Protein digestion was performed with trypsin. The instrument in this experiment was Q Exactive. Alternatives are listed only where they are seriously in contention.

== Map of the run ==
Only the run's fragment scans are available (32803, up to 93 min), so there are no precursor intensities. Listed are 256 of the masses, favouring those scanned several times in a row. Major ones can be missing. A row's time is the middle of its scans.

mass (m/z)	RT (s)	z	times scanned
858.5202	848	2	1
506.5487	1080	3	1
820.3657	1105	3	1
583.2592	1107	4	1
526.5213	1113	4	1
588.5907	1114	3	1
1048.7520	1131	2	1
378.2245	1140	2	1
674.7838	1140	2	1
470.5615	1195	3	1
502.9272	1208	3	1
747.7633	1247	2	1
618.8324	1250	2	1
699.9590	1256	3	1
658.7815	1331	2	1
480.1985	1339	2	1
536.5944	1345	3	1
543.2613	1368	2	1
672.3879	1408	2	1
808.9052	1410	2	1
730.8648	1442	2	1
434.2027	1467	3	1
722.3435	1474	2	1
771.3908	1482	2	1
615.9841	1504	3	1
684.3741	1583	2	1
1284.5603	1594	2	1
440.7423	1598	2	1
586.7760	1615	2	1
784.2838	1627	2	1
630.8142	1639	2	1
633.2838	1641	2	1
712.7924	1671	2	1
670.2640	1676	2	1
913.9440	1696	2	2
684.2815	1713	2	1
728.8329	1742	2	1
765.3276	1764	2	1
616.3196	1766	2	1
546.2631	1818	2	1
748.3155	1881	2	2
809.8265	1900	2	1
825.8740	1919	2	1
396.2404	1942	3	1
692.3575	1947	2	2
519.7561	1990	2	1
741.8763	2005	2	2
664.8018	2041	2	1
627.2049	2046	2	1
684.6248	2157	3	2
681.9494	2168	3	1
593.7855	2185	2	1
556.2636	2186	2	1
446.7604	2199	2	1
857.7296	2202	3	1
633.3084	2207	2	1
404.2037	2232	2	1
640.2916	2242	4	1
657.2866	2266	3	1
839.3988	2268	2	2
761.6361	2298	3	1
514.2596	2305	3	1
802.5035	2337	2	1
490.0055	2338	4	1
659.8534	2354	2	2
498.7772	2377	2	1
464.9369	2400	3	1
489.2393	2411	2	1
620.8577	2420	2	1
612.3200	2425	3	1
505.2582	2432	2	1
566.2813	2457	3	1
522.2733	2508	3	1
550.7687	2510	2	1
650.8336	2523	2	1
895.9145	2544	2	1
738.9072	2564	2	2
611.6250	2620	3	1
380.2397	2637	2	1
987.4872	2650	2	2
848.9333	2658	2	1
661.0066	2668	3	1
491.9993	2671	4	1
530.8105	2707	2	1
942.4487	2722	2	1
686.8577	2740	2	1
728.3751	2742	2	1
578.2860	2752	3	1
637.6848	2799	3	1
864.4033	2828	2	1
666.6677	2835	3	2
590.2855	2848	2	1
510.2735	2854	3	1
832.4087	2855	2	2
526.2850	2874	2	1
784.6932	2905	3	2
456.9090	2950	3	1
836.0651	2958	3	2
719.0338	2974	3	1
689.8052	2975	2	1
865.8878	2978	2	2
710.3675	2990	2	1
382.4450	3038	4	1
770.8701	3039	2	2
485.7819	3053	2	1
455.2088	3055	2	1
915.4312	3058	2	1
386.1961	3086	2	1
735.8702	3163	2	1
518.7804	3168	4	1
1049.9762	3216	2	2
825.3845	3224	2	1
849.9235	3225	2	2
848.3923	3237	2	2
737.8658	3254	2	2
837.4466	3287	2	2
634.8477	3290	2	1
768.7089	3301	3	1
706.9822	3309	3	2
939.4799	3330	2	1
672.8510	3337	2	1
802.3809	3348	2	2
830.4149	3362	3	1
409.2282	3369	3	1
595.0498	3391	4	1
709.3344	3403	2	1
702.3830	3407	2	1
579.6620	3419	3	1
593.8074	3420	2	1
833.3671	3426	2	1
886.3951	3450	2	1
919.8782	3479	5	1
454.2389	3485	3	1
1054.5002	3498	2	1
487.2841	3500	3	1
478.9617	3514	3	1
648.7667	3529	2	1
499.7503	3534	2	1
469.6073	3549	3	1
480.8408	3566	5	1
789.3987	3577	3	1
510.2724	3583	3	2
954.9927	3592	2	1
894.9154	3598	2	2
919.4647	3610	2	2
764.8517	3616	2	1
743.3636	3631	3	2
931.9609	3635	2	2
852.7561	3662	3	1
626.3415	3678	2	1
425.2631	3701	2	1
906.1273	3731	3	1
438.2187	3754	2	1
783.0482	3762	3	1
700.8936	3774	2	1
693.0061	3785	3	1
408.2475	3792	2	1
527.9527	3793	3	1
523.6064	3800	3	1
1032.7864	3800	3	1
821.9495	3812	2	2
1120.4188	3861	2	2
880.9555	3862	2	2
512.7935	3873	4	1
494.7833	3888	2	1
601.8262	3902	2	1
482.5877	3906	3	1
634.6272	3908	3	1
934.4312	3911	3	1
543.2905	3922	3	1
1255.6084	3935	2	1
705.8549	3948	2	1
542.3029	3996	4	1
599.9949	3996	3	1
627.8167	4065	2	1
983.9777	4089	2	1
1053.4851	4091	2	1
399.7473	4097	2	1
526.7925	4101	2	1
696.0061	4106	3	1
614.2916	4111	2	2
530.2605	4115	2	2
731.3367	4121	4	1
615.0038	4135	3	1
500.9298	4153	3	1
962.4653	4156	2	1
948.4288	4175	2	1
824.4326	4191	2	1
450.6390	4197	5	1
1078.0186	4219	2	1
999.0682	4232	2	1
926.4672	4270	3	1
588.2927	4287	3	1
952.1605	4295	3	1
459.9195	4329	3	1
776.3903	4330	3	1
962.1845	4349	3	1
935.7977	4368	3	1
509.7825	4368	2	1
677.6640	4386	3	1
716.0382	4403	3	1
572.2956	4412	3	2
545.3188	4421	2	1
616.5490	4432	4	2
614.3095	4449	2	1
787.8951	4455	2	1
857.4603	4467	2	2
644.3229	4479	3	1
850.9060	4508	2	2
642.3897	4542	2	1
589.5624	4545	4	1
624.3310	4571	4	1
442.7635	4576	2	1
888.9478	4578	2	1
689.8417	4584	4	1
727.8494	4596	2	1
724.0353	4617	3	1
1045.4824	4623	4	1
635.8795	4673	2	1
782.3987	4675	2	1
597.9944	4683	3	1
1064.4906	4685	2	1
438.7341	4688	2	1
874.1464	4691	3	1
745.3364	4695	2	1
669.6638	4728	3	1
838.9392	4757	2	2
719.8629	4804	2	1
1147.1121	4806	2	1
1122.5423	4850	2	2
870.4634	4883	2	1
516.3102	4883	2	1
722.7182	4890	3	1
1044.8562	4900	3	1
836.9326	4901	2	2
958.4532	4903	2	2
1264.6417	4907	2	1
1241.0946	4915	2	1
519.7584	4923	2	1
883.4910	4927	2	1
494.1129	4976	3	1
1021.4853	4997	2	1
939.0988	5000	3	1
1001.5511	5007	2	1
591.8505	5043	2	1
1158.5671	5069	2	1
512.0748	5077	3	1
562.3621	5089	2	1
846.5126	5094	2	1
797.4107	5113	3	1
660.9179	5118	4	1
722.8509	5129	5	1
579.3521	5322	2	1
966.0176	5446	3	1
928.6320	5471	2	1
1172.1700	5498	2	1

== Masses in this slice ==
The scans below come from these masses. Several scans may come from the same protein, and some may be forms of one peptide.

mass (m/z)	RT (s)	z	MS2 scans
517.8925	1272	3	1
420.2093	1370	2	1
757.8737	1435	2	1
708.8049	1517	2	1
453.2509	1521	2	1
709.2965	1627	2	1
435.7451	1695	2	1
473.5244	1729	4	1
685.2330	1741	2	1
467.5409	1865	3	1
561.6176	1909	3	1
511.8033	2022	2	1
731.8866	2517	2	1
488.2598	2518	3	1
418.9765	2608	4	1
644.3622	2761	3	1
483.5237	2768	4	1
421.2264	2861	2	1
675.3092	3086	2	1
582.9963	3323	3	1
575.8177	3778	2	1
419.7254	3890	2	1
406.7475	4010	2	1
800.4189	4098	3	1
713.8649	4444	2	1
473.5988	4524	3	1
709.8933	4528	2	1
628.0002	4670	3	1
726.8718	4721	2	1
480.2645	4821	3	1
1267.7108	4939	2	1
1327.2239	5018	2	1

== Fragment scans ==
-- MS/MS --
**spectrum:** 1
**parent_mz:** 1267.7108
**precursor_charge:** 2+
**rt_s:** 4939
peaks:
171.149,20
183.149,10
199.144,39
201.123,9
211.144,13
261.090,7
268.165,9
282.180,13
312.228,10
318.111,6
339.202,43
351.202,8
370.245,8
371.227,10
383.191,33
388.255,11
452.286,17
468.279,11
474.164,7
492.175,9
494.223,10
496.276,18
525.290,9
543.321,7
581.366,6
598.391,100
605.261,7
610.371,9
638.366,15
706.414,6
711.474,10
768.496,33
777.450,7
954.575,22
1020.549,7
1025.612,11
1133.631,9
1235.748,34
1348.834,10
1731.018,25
Ion assignments: y_3 +QLK 388.255, y_5 +PL 598.391, y_6 +L 711.474, y_7 +G 768.496, y_8 +W 954.575, y_9 +A 1025.612, y_11 +PL 1235.748, y_12 +L 1348.834, y_16 1731.018, b_2 +VV 199.144, b_3 +L 312.228, y_3-18 370.245, y_3-17 371.227, y_5-17 581.366, b_5-18 468.279, a_2 171.149, int(LP-28) 183.149, int(LS) 201.123, int(LP) 211.144, int(ME) 261.090, int(PGL) 268.165, int(PLA) 282.180, int(GME) 318.111, int(PLQ) 339.202, int(PGLD) 383.191, int(LPLQ) 452.286, int(PGLDL) 496.276, int(PLAWGL) 638.366
Peptide: VVLSSGMEPGLDLPLAWGLPLQLK isolated at M+1 [very strong, 99%]

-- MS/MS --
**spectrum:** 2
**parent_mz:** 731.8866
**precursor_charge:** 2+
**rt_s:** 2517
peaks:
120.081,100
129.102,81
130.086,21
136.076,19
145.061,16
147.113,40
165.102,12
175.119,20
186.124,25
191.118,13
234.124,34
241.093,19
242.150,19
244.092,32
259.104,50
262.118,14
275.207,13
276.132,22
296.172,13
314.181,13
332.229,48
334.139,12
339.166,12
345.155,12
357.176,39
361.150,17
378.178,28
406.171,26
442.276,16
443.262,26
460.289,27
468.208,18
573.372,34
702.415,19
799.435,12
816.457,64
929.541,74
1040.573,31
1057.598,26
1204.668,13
Ion assignments: y_1 +K 147.113, y_2 +K 275.207, y_3 +G 332.229, y_4 +Q 460.289, y_5 +L 573.372, y_6 +E 702.415, y_7 +N 816.457, y_8 +L 929.541, y_9 +Q 1057.598, y_10 +F 1204.668, b_2 +GS 145.061, b_3 +N 259.104, b_4 +F 406.171, y_1-18 129.102, y_1-17 130.086, y_4-18 442.276, y_4-17 443.262, y_7-17 799.435, y_9-17 1040.573, b_3-18 241.093, a_4 378.178, int(GK) 186.124, int(NF-28) 234.124, int(QL) 242.150, int(NE) 244.092, int(NF) 262.118, int(FQ) 276.132, int(QGK) 314.181, int(LNE-18) 339.166, int(LNE) 357.176, Imm-F 120.081
Peptide: GSNFQLNELQGKK [very strong, 99%]

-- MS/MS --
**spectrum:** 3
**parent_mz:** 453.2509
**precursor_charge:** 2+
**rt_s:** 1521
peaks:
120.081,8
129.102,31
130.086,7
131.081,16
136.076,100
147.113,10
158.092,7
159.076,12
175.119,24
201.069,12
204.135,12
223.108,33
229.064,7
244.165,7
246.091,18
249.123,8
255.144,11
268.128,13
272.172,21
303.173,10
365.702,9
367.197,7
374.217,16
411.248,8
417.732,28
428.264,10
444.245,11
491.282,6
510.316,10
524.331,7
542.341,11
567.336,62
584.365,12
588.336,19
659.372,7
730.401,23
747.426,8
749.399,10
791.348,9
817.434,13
Ion assignments: y_1 +R 175.119, y_2 +P 272.172, y_5 +GVR 584.365, y_6 +Y 747.426, y_6^2 374.217, y_7^2 +S 417.732, b_2 +AS 159.076, y_1-17 158.092, y_2-17 255.144, y_3-17 411.248, y_4-17 510.316, y_5-17 567.336, y_6-17 730.401, y_6-17^2 365.702, y_7-17 817.434, a_2 131.081, precursor-18^2 444.245, Imm-Y 136.076
Peptide: ASYGVRPR [very strong, 99%]

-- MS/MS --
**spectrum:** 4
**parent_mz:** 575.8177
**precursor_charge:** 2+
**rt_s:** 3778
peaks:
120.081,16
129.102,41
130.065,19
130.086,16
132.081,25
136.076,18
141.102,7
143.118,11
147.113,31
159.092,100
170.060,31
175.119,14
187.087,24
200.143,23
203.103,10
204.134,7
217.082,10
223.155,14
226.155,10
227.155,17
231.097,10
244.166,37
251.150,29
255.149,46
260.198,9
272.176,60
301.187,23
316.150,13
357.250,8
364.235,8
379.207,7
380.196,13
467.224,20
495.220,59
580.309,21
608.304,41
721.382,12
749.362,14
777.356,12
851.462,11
Ion assignments: y_1 +K 147.113, y_2 +P 244.166, y_3 +L 357.250, y_7 851.462, y_1-18 129.102, y_1-17 130.086, y_2-18 226.155, a_2 272.176, int(LHL) 364.235, int(ELH) 380.196, int(DELH) 495.220, Imm-W 159.092
Peptide: WIDELHLPK [very strong, 99%]

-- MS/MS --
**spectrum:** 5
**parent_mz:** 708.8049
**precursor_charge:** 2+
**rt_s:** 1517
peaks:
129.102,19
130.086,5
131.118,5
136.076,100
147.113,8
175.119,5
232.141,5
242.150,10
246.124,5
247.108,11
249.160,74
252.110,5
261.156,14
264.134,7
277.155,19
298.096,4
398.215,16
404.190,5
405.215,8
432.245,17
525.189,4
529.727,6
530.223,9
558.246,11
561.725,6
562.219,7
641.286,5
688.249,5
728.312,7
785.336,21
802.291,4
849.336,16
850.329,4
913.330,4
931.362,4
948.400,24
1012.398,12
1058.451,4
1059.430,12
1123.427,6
Ion assignments: y_1 +K 147.113, y_2 +N 261.156, y_3 +H 398.215, y_4 +C[Carbamidomethyl] 558.246, y_7 +GSM[Oxidation] 849.336, y_8 +Y 1012.398, b_2 +YL 277.155, b_3 +Q 405.215, y_1-18 129.102, y_1-17 130.086, y_5-64 641.286, y_5-17 688.249, y_6-64 728.312, y_7-64 785.336, y_8-64 948.400, y_9-17 1123.427, y_9-18^2 561.725, y_9-17^2 562.219, a_2 249.160, int(LQ) 242.150, int(HN) 252.110, int(C[Carbamidomethyl]H) 298.096, Imm-Y 136.076
Peptide: YLQYGSM[Oxidation]C[Carbamidomethyl]HNK [very strong, 99%]

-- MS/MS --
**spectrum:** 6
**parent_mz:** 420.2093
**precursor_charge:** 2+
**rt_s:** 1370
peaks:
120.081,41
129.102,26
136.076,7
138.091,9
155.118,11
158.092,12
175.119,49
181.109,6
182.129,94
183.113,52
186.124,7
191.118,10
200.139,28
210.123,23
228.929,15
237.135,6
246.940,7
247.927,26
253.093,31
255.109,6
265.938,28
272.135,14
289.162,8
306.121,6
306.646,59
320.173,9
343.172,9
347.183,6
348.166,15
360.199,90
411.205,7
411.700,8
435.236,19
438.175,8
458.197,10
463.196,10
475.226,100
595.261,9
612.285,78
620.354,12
Ion assignments: y_1 +R 175.119, y_2 +N 289.162, y_3 +A 360.199, y_4 +D 475.226, y_5 +H 612.285, y_5^2 306.646, y_1-17 158.092, y_2-17 272.135, y_3-17 343.172, y_4-17 458.197, y_5-17 595.261, b_2-18 210.123, b_3-18 347.183, b_3-17 348.166, b_4-17 463.196, a_2 200.139, precursor-18^2 411.205, precursor-17^2 411.700, int(VH) 237.135, int(HD) 253.093, int(HDAN) 438.175
Peptide: QVHDANR [very strong, 99%]

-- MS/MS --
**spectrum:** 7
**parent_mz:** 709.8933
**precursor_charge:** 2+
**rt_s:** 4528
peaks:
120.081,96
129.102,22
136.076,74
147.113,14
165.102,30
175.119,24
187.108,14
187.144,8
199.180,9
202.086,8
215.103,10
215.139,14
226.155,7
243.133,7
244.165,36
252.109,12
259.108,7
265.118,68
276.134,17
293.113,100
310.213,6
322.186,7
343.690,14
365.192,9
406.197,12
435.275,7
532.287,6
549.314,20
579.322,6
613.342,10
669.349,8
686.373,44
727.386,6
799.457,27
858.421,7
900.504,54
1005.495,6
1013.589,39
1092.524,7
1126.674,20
Ion assignments: y_1 +R 175.119, y_2 +F 322.186, y_3 +L 435.275, y_4 +N 549.314, y_5 +H 686.373, y_5^2 343.690, y_6 +I 799.457, y_7 +T 900.504, y_8 +L 1013.589, y_9 +I 1126.674, b_2 +YE 293.113, b_3 +I 406.197, y_4-17 532.287, y_5-17 669.349, a_2 265.118, int(LT-28) 187.144, int(LT) 215.139, int(EI) 243.133, int(HN) 252.109, int(IHN) 365.192, Imm-F 120.081, Imm-Y 136.076
Peptide: YEILTIHNLFR [very strong, 99%]
Probably mixed in: DVLSFMNPNVQR/2 at m/z 710.36, with b_2 215.103, y_5 613.342, y_6 727.386, y_7 858.421, y_8 1005.495, y_9 1092.524

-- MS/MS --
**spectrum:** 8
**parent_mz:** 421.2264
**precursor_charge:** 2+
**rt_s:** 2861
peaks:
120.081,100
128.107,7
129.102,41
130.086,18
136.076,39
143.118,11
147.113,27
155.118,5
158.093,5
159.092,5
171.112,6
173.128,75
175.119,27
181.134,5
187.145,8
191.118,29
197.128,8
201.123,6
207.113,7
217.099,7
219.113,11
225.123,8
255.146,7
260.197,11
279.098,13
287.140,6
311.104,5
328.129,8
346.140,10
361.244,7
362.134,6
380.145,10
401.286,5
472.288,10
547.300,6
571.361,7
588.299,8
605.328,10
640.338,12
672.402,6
Ion assignments: y_1 +R 175.119, y_5 588.299, y_1-17 158.093, y_2-17 255.146
Peptide: PRVGC[Carbamidomethyl]PR [weak, 40%] or VPGRC[Carbamidomethyl]PR [very weak, 10%]

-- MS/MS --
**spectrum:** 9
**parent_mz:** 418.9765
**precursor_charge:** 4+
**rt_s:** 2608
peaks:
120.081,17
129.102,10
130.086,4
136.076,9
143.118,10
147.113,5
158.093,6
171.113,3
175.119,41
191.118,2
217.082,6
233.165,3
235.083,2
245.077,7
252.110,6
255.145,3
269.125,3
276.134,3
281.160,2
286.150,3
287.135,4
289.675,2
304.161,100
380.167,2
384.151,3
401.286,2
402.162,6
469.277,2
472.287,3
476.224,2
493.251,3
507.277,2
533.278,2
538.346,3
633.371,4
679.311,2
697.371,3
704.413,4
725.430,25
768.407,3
Ion assignments: y_1 +K 147.113, y_5 697.371, y_6 +A 768.407, b_4 493.251, y_1-18 129.102, y_1-17 130.086, y_4-17 533.278, y_5-64 633.371, y_6-64 704.413, b_4-17 476.224, Imm-F 120.081
Peptide: LNHQLEGLAFQM[Oxidation]KK [strong, 90%]

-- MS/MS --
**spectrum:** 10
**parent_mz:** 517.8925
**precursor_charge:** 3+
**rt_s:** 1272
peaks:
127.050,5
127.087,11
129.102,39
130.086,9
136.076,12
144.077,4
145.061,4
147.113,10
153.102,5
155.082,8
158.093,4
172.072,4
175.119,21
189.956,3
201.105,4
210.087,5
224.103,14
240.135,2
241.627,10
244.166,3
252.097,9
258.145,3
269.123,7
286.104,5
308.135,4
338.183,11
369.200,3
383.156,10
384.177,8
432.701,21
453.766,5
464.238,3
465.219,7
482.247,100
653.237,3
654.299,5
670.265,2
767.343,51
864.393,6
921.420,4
Ion assignments: y_1 +R 175.119, y_3 +GH 369.200, y_4 +P[Oxidation] 482.247, y_4^2 241.627, y_6 +GD 654.299, y_7 +P[Oxidation] 767.343, y_7^2 384.177, y_8 +P 864.393, y_8^2 432.701, y_9 +G 921.420, b_2 +NG 172.072, b_3 +P 269.123, y_1-17 158.093, y_4-18 464.238, y_4-17 465.219, b_3-17 252.097, b_8-18 670.265, a_2 144.077, int(GS-18) 127.050, int(GP-28) 127.087, int(GS) 145.061, int(GP) 155.082, int(P[Oxidation]GD) 286.104, int(P[Oxidation]GH) 308.135, int(PP[Oxidation]GD) 383.156
Peptide: NGPMGSSGPP[Oxidation]GDP[Oxidation]GHR [strong, 90%]

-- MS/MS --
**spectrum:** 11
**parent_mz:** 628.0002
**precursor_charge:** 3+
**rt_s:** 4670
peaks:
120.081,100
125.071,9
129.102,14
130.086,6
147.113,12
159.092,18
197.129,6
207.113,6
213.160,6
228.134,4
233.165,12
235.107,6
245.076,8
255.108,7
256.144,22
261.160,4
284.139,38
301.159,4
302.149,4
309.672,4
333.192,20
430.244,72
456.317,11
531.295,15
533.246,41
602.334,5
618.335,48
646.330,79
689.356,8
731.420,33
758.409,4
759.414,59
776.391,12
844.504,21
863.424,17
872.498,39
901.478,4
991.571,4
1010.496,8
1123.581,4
Ion assignments: y_1 +K 147.113, y_2 +W 333.192, y_3 +P 430.244, y_4 +T 531.295, y_5 +A 602.334, y_6 +S 689.356, y_7 +S 776.391, y_8 +S 863.424, y_9 +F 1010.496, y_10 +L 1123.581, b_4 533.246, b_5 +L 646.330, b_6 +I 759.414, b_7 +L 872.498, y_1-18 129.102, y_1-17 130.086, y_3-17^2 207.113, b_2-17 255.108, a_5 618.335, a_6 731.420, a_7 844.504, int(NL) 228.134, int(LF-28) 233.165, int(FS) 235.107, int(PW-28) 256.144, int(LF) 261.160, int(PW) 284.139, Imm-F 120.081, Imm-W 159.092
Peptide: DRFNLILFSSSATPWK [very strong, 99%]

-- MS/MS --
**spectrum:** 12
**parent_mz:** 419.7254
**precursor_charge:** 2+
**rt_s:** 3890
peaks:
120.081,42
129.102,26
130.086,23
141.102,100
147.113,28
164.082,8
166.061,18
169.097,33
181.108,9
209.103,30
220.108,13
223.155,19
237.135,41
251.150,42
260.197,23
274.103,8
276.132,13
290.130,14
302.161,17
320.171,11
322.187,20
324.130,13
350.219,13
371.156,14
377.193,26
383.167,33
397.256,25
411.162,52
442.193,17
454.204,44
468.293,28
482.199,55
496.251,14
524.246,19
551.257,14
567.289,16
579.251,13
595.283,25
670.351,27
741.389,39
Ion assignments: y_1 +K 147.113, y_2 +L 260.197, y_3 +H 397.256, y_4 +A 468.293, y_6 +SD 670.351, y_7 +A 741.389, b_2 +PA 169.097, b_4 +SD 371.156, b_5 +A 442.193, b_6 +H 579.251, b_6^2 290.130, y_1-18 129.102, y_1-17 130.086, a_2 141.102, a_6 551.257, int(ASD) 274.103, int(AHL) 322.187, int(DAH) 324.130, int(SDAH) 411.162
Peptide: PASDAHLK [very strong, 99%]

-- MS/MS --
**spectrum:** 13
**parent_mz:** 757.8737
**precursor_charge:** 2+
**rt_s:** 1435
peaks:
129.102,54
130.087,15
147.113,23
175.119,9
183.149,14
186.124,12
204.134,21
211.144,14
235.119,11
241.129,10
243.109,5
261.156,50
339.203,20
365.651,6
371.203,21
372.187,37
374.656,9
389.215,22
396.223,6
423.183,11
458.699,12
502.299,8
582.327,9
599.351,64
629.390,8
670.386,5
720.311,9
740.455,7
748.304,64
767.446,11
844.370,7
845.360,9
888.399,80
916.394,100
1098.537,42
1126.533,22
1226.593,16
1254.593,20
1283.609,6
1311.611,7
Ion assignments: y_1 +K 147.113, y_2 +G 204.134, y_3 +G 261.156, y_4 +Q 389.215, y_5 +L 502.299, y_6 +P 599.351, y_7 +A 670.386, y_8 +P 767.446, b_6 748.304, b_7 +P 845.360, b_7^2 423.183, b_8 +A 916.394, b_8^2 458.699, b_10 +PL 1126.533, b_11 +Q 1254.593, b_12 +G 1311.611, y_1-18 129.102, y_1-17 130.087, y_2-18 186.124, y_4-18 371.203, y_4-17 372.187, y_6-17 582.327, b_2-17 241.129, a_6 720.311, a_8 888.399, a_10 1098.537, a_11 1226.593, a_12 1283.609, int(PL-28) 183.149, int(PL) 211.144, int(QGG) 243.109, int(PLQ) 339.203, int(PLQG) 396.223
Peptide: TREC[Carbamidomethyl]SNPAPLQGGK [very strong, 99%]

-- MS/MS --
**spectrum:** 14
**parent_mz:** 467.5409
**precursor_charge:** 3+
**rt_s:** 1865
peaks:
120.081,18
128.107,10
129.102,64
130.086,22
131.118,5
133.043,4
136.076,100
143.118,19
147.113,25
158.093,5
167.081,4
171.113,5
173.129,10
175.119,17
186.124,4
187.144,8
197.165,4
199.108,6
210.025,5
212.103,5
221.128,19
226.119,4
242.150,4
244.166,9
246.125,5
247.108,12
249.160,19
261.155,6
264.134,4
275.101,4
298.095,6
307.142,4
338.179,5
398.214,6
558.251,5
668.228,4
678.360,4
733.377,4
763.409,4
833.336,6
Relative to scan 5, the neutral mass is about 15.99 Da lighter. Shared peaks include that scan's y_1, y_2 and y_3. Shifted by that mass: scan 5's y_7 to 833.336.
Ion assignments: y_1 +K 147.113, y_2 +N 261.155, y_3 +H 398.214, y_7 833.336, y_1-18 129.102, y_1-17 130.086, a_2 249.160, Imm-C(cam) 133.043, Imm-Y 136.076
Peptide: YLQYGSMC[Carbamidomethyl]HNK [very strong, 99%]

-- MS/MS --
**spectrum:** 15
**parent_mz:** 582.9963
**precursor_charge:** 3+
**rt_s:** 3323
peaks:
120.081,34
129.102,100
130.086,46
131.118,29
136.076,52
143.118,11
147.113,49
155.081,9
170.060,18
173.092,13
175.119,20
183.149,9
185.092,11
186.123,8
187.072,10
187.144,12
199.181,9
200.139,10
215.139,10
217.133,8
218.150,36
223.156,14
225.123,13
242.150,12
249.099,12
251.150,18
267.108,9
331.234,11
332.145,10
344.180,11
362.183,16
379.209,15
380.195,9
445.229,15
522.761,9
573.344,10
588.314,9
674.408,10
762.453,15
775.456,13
Ion assignments: y_1 +K 147.113, y_2 +A 218.150, y_3 +I 331.234, y_6 +TEL 674.408, y_7 +T 775.456, b_2 +LQ 242.150, b_3 +H 379.209, y_1-18 129.102, y_1-17 130.086, y_2-18 200.139, b_2-17 225.123, b_3-17 362.183, int(TTE) 332.145, int(TEL) 344.180, int(HLE) 380.195, int(LTTE) 445.229
Peptide: LQHLEHTLTTELIAK [very strong, 99%]

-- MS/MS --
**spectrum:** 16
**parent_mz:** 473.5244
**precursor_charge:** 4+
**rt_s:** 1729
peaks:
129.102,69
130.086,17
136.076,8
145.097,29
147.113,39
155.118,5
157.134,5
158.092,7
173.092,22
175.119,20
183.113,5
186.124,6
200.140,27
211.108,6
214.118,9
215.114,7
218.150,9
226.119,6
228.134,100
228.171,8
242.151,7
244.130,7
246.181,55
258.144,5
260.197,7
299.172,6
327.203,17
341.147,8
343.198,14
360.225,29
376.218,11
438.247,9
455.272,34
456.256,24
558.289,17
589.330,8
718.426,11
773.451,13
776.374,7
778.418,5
Ion assignments: y_1 +K 147.113, y_2 +A 218.150, y_5 +PQD 558.289, b_2 +VN 214.118, b_3 +I 327.203, y_1-18 129.102, y_1-17 130.086, y_2-18 200.140, a_2 186.124
Peptide: VNIRPAPETVKKPQDAK [strong, 90%]

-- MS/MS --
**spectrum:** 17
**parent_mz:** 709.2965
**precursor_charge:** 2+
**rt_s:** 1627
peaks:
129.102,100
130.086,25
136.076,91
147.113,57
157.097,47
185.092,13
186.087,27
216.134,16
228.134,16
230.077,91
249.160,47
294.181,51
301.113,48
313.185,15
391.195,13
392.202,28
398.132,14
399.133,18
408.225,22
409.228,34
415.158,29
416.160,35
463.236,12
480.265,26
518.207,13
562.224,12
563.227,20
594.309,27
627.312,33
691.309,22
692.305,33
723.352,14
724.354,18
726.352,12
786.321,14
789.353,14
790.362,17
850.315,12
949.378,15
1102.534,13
Ion assignments: y_1 +K 147.113, y_7 850.315, y_1-18 129.102, y_1-17 130.086, y_7-64 786.321, y_8-64 949.378, y_9-18^2 562.224, a_2 249.160, Imm-Y 136.076
Peptide: YLQYGSM[Oxidation]C[Carbamidomethyl]HN[Deamidated]K [very weak, 25%]

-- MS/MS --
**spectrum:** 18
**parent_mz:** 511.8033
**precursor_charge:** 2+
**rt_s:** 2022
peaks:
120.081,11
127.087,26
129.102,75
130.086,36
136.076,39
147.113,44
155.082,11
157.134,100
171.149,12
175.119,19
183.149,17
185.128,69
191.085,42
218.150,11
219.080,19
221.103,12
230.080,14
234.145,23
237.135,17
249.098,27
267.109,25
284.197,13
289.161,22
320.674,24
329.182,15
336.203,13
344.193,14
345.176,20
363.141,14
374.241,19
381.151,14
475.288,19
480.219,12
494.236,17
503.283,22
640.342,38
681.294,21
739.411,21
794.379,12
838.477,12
Ion assignments: y_1 +K 147.113, y_3 +NL 374.241, y_4 +E 503.283, y_5 +H 640.342, y_5^2 320.674, y_6 +V 739.411, y_7 +V 838.477, b_2 +AL 185.128, b_3 +V 284.197, y_1-18 129.102, y_1-17 130.086, a_2 157.134, int(VH) 237.135, int(HE-18) 249.098, int(HE) 267.109, int(VVH) 336.203, int(HEN-18) 363.141, int(HEN) 381.151, int(VHEN) 480.219, int(HENL) 494.236
Peptide: ALVVHENLK [very strong, 99%]

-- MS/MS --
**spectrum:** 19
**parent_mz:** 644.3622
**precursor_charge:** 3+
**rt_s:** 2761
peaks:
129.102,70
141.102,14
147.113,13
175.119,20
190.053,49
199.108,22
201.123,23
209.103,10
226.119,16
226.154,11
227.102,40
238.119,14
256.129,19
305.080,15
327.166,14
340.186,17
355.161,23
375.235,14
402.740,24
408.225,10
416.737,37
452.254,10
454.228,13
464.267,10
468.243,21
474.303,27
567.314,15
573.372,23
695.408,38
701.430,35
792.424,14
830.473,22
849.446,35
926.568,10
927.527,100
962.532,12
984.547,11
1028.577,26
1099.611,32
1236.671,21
Ion assignments: y_1 +R 175.119, y_3 +VT 375.235, y_4 +V 474.303, y_5 +V 573.372, y_6 +Q 701.430, y_7 +E 830.473, y_8 +P 927.527, y_8^2 464.267, y_9 +T 1028.577, y_10 +A 1099.611, y_11 +H 1236.671, b_2 +KP 226.154, b_6 695.408, b_7^2 +H 416.737, b_8^2 +A 452.254, b_7-17^2 408.225, int(TP) 199.108, int(VT) 201.123, int(HA) 209.103, int(PE) 227.102, int(PEL) 340.186, int(PEQ) 355.161, int(PEQV) 454.228, int(PELQ) 468.243, int(PELQV) 567.314
Peptide: KPELQVHATPEQVVVTR [very strong, 99%]
Probably mixed in: APSAIGPYSQGIK/2 at m/z 644.85, with y_1 147.113, b_3 256.129, b_4 327.166, y_7 792.424, y_8 849.446, y_9 962.532

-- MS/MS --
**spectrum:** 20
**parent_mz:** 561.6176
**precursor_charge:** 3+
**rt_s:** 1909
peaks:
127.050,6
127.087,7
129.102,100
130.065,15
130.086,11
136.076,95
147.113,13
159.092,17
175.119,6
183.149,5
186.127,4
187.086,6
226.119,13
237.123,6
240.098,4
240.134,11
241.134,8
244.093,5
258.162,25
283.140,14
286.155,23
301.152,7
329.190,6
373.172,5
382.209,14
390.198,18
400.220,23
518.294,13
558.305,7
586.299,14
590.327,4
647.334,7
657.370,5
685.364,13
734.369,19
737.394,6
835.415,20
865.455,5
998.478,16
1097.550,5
Ion assignments: y_1 +K 147.113, y_3 +NE 390.198, y_4 +K 518.294, y_5 +E 647.334, y_6 +S 734.369, y_7 +T 835.415, y_8 +Y 998.478, y_9 +V 1097.550, b_3 +GDK 301.152, b_4 +V 400.220, b_5 +W 586.299, b_6 +V 685.364, y_1-18 129.102, y_1-17 130.086, y_3-17 373.172, b_3-18 283.140, b_4-18 382.209, a_5 558.305, a_6 657.370, int(NE) 244.093, int(VW-28) 258.162, int(VW) 286.155, Imm-Y 136.076, Imm-W 159.092
Peptide: GDKVWVYTSEKNEK [very strong, 99%]

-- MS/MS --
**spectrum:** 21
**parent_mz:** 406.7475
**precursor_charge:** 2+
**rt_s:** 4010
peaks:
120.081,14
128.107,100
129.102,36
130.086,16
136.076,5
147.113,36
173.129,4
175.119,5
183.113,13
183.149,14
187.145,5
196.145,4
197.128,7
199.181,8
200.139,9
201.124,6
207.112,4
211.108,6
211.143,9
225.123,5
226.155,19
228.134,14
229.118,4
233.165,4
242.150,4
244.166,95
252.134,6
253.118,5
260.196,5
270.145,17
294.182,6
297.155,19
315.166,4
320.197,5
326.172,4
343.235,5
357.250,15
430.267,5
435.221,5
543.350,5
Ion assignments: y_1 +K 147.113, y_2 +P 244.166, y_3 +L 357.250, b_2 +NI 228.134, y_1-18 129.102, y_1-17 130.086, y_2-18 226.155, b_2-17 211.108, a_2 200.139, a_3 315.166
Peptide: NIDLLPK [strong, 95%]

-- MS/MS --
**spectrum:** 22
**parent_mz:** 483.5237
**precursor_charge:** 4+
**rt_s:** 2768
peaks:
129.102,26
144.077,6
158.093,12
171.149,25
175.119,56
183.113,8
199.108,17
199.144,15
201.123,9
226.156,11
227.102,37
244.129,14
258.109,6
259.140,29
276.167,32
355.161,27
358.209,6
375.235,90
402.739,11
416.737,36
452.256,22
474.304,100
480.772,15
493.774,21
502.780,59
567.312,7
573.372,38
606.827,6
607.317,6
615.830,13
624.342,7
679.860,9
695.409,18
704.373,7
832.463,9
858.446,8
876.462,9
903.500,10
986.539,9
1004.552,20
Same neutral mass as scan 19, in a different charge state and at about the same time. Shared peaks include scan 19's b_2, b_6, b_7^2, b_8^2, y_1, y_3, y_4 and y_5.
Ion assignments: y_1 +R 175.119, y_2 +T 276.167, y_3 +V 375.235, y_4 +V 474.304, y_5 +V 573.372, b_2 +KP 226.156, b_6 695.409, b_7 +H 832.463, b_7^2 416.737, b_8 +A 903.500, b_8^2 452.256, b_9 +T 1004.552, b_9^2 502.780, b_11^2 +PE 615.830, b_12^2 +Q 679.860, y_1-17 158.093, y_2-17 259.140, y_3-17 358.209, b_9-18 986.539, b_9-18^2 493.774, b_11-18^2 606.827, b_11-17^2 607.317, int(VV-28) 171.149, int(VT-18) 183.113, int(TP) 199.108, int(VV) 199.144, int(VT) 201.123, int(PE) 227.102, int(EQ) 258.109, int(PEQ) 355.161, int(PELQV) 567.312, int(PELQVH) 704.373
Peptide: KPELQVHATPEQVVVTR [very strong, 99%]

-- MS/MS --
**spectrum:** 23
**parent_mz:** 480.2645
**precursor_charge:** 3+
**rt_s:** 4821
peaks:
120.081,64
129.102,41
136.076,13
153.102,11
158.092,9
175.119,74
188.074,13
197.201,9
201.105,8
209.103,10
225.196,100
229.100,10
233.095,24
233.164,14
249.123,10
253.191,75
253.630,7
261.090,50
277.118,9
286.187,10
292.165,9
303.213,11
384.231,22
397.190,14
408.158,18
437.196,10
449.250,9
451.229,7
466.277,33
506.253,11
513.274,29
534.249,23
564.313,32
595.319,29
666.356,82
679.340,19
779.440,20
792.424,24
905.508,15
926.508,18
Ion assignments: y_5 666.356, y_6 +L 779.440, y_7 +F 926.508, y_1-18 129.102, Imm-F 120.081
Peptide: QIAAEFLFVLC[Carbamidomethyl]K [moderate, 70%]

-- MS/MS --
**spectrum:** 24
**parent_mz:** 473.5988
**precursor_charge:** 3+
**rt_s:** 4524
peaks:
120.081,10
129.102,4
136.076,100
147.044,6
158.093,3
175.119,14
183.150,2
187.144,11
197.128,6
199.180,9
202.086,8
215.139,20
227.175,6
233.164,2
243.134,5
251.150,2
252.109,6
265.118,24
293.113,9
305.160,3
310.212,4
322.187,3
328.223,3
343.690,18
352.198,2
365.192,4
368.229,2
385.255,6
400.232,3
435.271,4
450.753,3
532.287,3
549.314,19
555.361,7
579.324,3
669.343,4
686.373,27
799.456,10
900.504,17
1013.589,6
The same neutral mass as scan 7, at another charge and at about the same time. The peaks in common include that scan's y_2, y_3, y_4, y_5, y_5^2, y_6, y_7 and y_8.
Ion assignments: y_1 +R 175.119, y_2 +F 322.187, y_3 +L 435.271, y_4 +N 549.314, y_5 +H 686.373, y_5^2 343.690, y_6 +I 799.456, y_6^2 400.232, y_7 +T 900.504, y_7^2 450.753, y_8 +L 1013.589, b_2 +YE 293.113, y_1-17 158.093, y_2-17 305.160, y_4-17 532.287, y_5-17 669.343, a_2 265.118, int(LT-28) 187.144, int(LT-18) 197.128, int(IL-28) 199.180, int(LT) 215.139, int(IL) 227.175, int(EI) 243.134, int(IH) 251.150, int(HN) 252.109, int(ILT-18) 310.212, int(ILT) 328.223, int(TIH) 352.198, int(IHN) 365.192, Imm-F 120.081, Imm-Y 136.076
Peptide: YEILTIHNLFR [very strong, 99%]

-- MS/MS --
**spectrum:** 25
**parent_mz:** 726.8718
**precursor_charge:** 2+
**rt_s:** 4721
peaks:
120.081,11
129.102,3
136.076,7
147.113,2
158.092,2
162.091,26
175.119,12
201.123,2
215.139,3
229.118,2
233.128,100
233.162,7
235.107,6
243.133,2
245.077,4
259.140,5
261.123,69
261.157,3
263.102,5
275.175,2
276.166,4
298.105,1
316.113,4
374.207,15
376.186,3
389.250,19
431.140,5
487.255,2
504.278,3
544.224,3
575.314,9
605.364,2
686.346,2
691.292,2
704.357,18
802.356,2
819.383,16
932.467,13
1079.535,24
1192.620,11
Ion assignments: y_1 +R 175.119, y_2 +T 276.166, y_3 +I 389.250, y_4 +D 504.278, y_5 +A 575.314, y_6 +E 704.357, y_7 +D 819.383, y_8 +I 932.467, y_9 +F 1079.535, y_10 +I 1192.620, b_2 +[Delta:H(2)C(2)]-AY 261.123, b_3 +I 374.207, y_1-17 158.092, y_2-17 259.140, y_4-17 487.255, y_6-18 686.346, y_7-17 802.356, a_2 233.128, int(ID-28) 201.123, int(IT) 215.139, int(ID) 229.118, int(DE) 245.077, int(IF) 261.157, int(DEA-18) 298.105, int(DEA) 316.113, int(FID) 376.186, int(DEAD) 431.140, Imm-F 120.081, Imm-Y 136.076
Peptide: [Delta:H(2)C(2)]-AYIFIDEADITR [strong, 85%]

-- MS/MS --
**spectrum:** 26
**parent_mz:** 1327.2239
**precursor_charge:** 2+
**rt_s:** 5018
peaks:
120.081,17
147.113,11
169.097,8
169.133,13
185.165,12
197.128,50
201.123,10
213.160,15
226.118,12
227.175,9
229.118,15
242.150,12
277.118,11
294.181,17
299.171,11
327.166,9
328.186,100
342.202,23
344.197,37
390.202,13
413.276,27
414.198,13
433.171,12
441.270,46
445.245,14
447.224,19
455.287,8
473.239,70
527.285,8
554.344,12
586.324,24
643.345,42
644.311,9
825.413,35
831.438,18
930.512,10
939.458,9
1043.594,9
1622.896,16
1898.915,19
Ion assignments: y_1 +K 147.113, y_2 +F 294.181, y_6 831.438, y_7 +V 930.512, y_8 +L 1043.594, b_2 +IV 213.160, b_3 +D 328.186, b_4 +L 441.270, y_14-64 1622.896, a_2 185.165, a_4 413.276, int(IQG) 299.171, int(PQT) 327.166, int(DLI) 342.202, int(QGLD) 414.198, int(PQTAM[Oxidation]V) 644.311, Imm-F 120.081
Peptide: IVDLIQGLDPQTAM[Oxidation]VLVNYIFFK [strong, 90%]

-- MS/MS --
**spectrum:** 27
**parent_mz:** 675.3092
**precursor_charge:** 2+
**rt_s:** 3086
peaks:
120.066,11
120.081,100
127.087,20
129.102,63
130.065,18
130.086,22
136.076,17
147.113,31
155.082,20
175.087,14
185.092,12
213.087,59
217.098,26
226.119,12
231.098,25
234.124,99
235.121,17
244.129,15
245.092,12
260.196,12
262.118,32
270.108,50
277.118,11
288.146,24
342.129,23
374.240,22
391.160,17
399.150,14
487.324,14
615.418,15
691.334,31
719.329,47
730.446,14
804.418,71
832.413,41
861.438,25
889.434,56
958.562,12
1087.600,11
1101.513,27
Ion assignments: y_1 +T 120.066, b_6 719.329, b_7 +L 832.413, b_8 +G 889.434, b_10 +PD 1101.513, y_2-18 231.098, a_6 691.334, a_7 804.418, a_8 861.438, int(GPD) 270.108, int(PDE) 342.129, int(GPDE) 399.150, Imm-F 120.081
Peptide: RPC[Carbamidomethyl]FSALGPDET [strong, 85%]

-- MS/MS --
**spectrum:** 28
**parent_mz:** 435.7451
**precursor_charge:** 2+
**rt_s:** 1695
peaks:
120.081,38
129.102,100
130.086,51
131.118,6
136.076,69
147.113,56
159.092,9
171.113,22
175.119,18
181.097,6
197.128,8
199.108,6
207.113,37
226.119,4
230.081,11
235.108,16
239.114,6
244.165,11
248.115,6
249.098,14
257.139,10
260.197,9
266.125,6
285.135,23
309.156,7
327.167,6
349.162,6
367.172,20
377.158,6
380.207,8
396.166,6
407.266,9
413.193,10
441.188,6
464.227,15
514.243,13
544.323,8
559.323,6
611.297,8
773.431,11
Ion assignments: y_1 +K 147.113, y_2 +I 260.197, y_3 +F 407.266, y_4 +H 544.323, y_6 +TQ 773.431, b_2 +PT 199.108, b_3 +Q 327.167, b_4 +H 464.227, b_5 +F 611.297, y_1-18 129.102, y_1-17 130.086, b_2-18 181.097, b_3-18 309.156, a_2 171.113, int(TQH-18) 349.162, int(TQH) 367.172, int(QHF) 413.193, int(TQHF) 514.243, Imm-F 120.081
Peptide: PTQHFIK [very strong, 99%]

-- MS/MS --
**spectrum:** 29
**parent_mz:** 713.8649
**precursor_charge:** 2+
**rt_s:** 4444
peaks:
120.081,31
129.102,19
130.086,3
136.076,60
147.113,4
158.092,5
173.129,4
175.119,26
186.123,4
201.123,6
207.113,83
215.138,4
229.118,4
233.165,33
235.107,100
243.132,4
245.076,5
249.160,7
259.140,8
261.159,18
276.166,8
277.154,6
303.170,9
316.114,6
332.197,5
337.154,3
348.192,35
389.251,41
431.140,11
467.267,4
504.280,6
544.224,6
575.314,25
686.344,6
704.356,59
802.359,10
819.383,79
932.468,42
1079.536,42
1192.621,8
Relative to scan 25, this peptide measures about 26.01 Da lighter. Recurring here: scan 25's y_3, y_4, y_5, y_6, y_7, y_8, y_9 and y_10. Shifted by that mass: that scan's b_2 to 235.107, b_3 to 348.192.
Ion assignments: y_1 +R 175.119, y_2 +T 276.166, y_3 +I 389.251, y_4 +D 504.280, y_5 +A 575.314, y_6 +E 704.356, y_7 +D 819.383, y_8 +I 932.468, y_9 +F 1079.536, y_10 +I 1192.621, b_2 +AY 235.107, b_3 +I 348.192, y_1-17 158.092, y_2-17 259.140, y_6-18 686.344, y_7-17 802.359, a_2 207.113, int(ID-28) 201.123, int(IT) 215.138, int(ID) 229.118, int(IF-28) 233.165, int(DE) 245.076, int(YI-28) 249.160, int(IF) 261.159, int(YI) 277.154, int(DEA) 316.114, int(DEAD) 431.140, Imm-F 120.081, Imm-Y 136.076
Peptide: AYIFIDEADITR [very strong, 99%]

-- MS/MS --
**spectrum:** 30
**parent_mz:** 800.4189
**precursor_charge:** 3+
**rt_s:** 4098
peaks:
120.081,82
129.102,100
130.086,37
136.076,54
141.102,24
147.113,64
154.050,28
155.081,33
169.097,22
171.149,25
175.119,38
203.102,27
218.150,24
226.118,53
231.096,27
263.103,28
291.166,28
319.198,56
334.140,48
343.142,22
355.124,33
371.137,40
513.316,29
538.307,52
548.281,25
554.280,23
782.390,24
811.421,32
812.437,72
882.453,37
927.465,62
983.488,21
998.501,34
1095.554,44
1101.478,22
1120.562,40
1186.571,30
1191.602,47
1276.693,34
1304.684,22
Ion assignments: y_1 +R 175.119, y_4 +PIQ 513.316, y_7 +GQN 812.437, y_8 +N[Deamidated] 927.465, y_9 +A 998.501, y_10 +P 1095.554, y_10^2 548.281, b_2 +TE 231.096, b_10 1120.562, b_11 +A 1191.602, b_12 +I 1304.684, b_19-18^2 983.488, a_2 203.102, a_12 1276.693, Imm-F 120.081
Peptide: TETITGFRVDAIPAN[Deamidated]GQNPIQR [strong, 90%]

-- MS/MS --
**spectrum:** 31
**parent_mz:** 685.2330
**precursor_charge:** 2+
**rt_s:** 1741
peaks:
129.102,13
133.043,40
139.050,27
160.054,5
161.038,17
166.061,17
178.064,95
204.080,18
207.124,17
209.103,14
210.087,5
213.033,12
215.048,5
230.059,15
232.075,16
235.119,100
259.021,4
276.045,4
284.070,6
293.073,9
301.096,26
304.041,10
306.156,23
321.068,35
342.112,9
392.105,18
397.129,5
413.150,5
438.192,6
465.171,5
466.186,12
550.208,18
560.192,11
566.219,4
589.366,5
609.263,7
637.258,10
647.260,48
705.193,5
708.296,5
Ion assignments: y_2 +C[Carbamidomethyl]Y 342.112, y_3 +A 413.150, y_4 +H 550.208, y_5 +P 647.260, b_2 +C[Carbamidomethyl]C[Carbamidomethyl] 321.068, b_3 +A 392.105, b_6-18 705.193, a_1 133.043, a_2 293.073, int(PHA) 306.156, int(DDPH) 465.171, int(PHAC[Carbamidomethyl]) 466.186
Peptide: C[Carbamidomethyl]C[Carbamidomethyl]ATDDPHAC[Carbamidomethyl]Y [very strong, 99%]

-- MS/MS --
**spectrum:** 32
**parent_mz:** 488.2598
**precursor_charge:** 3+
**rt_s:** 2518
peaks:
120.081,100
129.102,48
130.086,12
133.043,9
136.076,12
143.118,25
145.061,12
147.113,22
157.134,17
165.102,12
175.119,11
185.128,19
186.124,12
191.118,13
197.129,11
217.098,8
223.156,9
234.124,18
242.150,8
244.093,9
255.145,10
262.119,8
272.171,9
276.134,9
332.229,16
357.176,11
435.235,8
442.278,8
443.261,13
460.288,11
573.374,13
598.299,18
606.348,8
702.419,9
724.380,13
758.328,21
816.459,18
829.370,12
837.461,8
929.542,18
Same neutral mass as scan 2, in a different charge state and at about the same time. Shared peaks include that scan's b_2, y_1, y_3, y_4, y_5, y_6, y_7 and y_8.
Ion assignments: y_1 +K 147.113, y_3 +GK 332.229, y_4 +Q 460.288, y_5 +L 573.374, y_6 +E 702.419, y_7 +N 816.459, y_8 +L 929.542, b_2 +GS 145.061, y_1-18 129.102, y_1-17 130.086, y_4-18 442.278, y_4-17 443.261, int(LNE) 357.176, Imm-F 120.081
Peptide: GSNFQLNELQGKK [very strong, 99%]
Probably mixed in: FAC[Carbamidomethyl]YYPR/2 at m/z 488.72, with y_1 175.119, y_2 272.171, y_3 435.235, y_4 598.299, y_5 758.328, y_6 829.370

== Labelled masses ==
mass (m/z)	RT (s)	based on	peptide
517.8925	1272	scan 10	NGPMGSSGPP[Oxidation]GDP[Oxidation]GHR
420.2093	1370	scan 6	QVHDANR
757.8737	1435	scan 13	TREC[Carbamidomethyl]SNPAPLQGGK
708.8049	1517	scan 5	YLQYGSM[Oxidation]C[Carbamidomethyl]HNK
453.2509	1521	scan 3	ASYGVRPR
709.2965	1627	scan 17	YLQYGSM[Oxidation]C[Carbamidomethyl]HN[Deamidated]K (only a guess)
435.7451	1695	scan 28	PTQHFIK
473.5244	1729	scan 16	VNIRPAPETVKKPQDAK
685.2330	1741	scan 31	C[Carbamidomethyl]C[Carbamidomethyl]ATDDPHAC[Carbamidomethyl]Y
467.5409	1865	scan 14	YLQYGSMC[Carbamidomethyl]HNK
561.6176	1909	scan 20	GDKVWVYTSEKNEK
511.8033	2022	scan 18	ALVVHENLK
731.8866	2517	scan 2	GSNFQLNELQGKK
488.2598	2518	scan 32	GSNFQLNELQGKK
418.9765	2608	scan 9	LNHQLEGLAFQM[Oxidation]KK
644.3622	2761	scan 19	KPELQVHATPEQVVVTR
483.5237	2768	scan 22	KPELQVHATPEQVVVTR
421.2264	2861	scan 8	PRVGC[Carbamidomethyl]PR (only a guess)
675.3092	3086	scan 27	RPC[Carbamidomethyl]FSALGPDET
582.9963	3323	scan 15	LQHLEHTLTTELIAK
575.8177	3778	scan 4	WIDELHLPK
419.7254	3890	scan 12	PASDAHLK
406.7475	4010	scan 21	NIDLLPK
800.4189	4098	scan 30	TETITGFRVDAIPAN[Deamidated]GQNPIQR
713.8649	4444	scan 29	AYIFIDEADITR
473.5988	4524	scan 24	YEILTIHNLFR
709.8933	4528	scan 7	YEILTIHNLFR
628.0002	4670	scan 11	DRFNLILFSSSATPWK
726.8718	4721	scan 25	[Delta:H(2)C(2)]-AYIFIDEADITR
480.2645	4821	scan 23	QIAAEFLFVLC[Carbamidomethyl]K (uncertain)
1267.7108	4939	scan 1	VVLSSGMEPGLDLPLAWGLPLQLK isolated at M+1
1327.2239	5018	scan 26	IVDLIQGLDPQTAM[Oxidation]VLVNYIFFK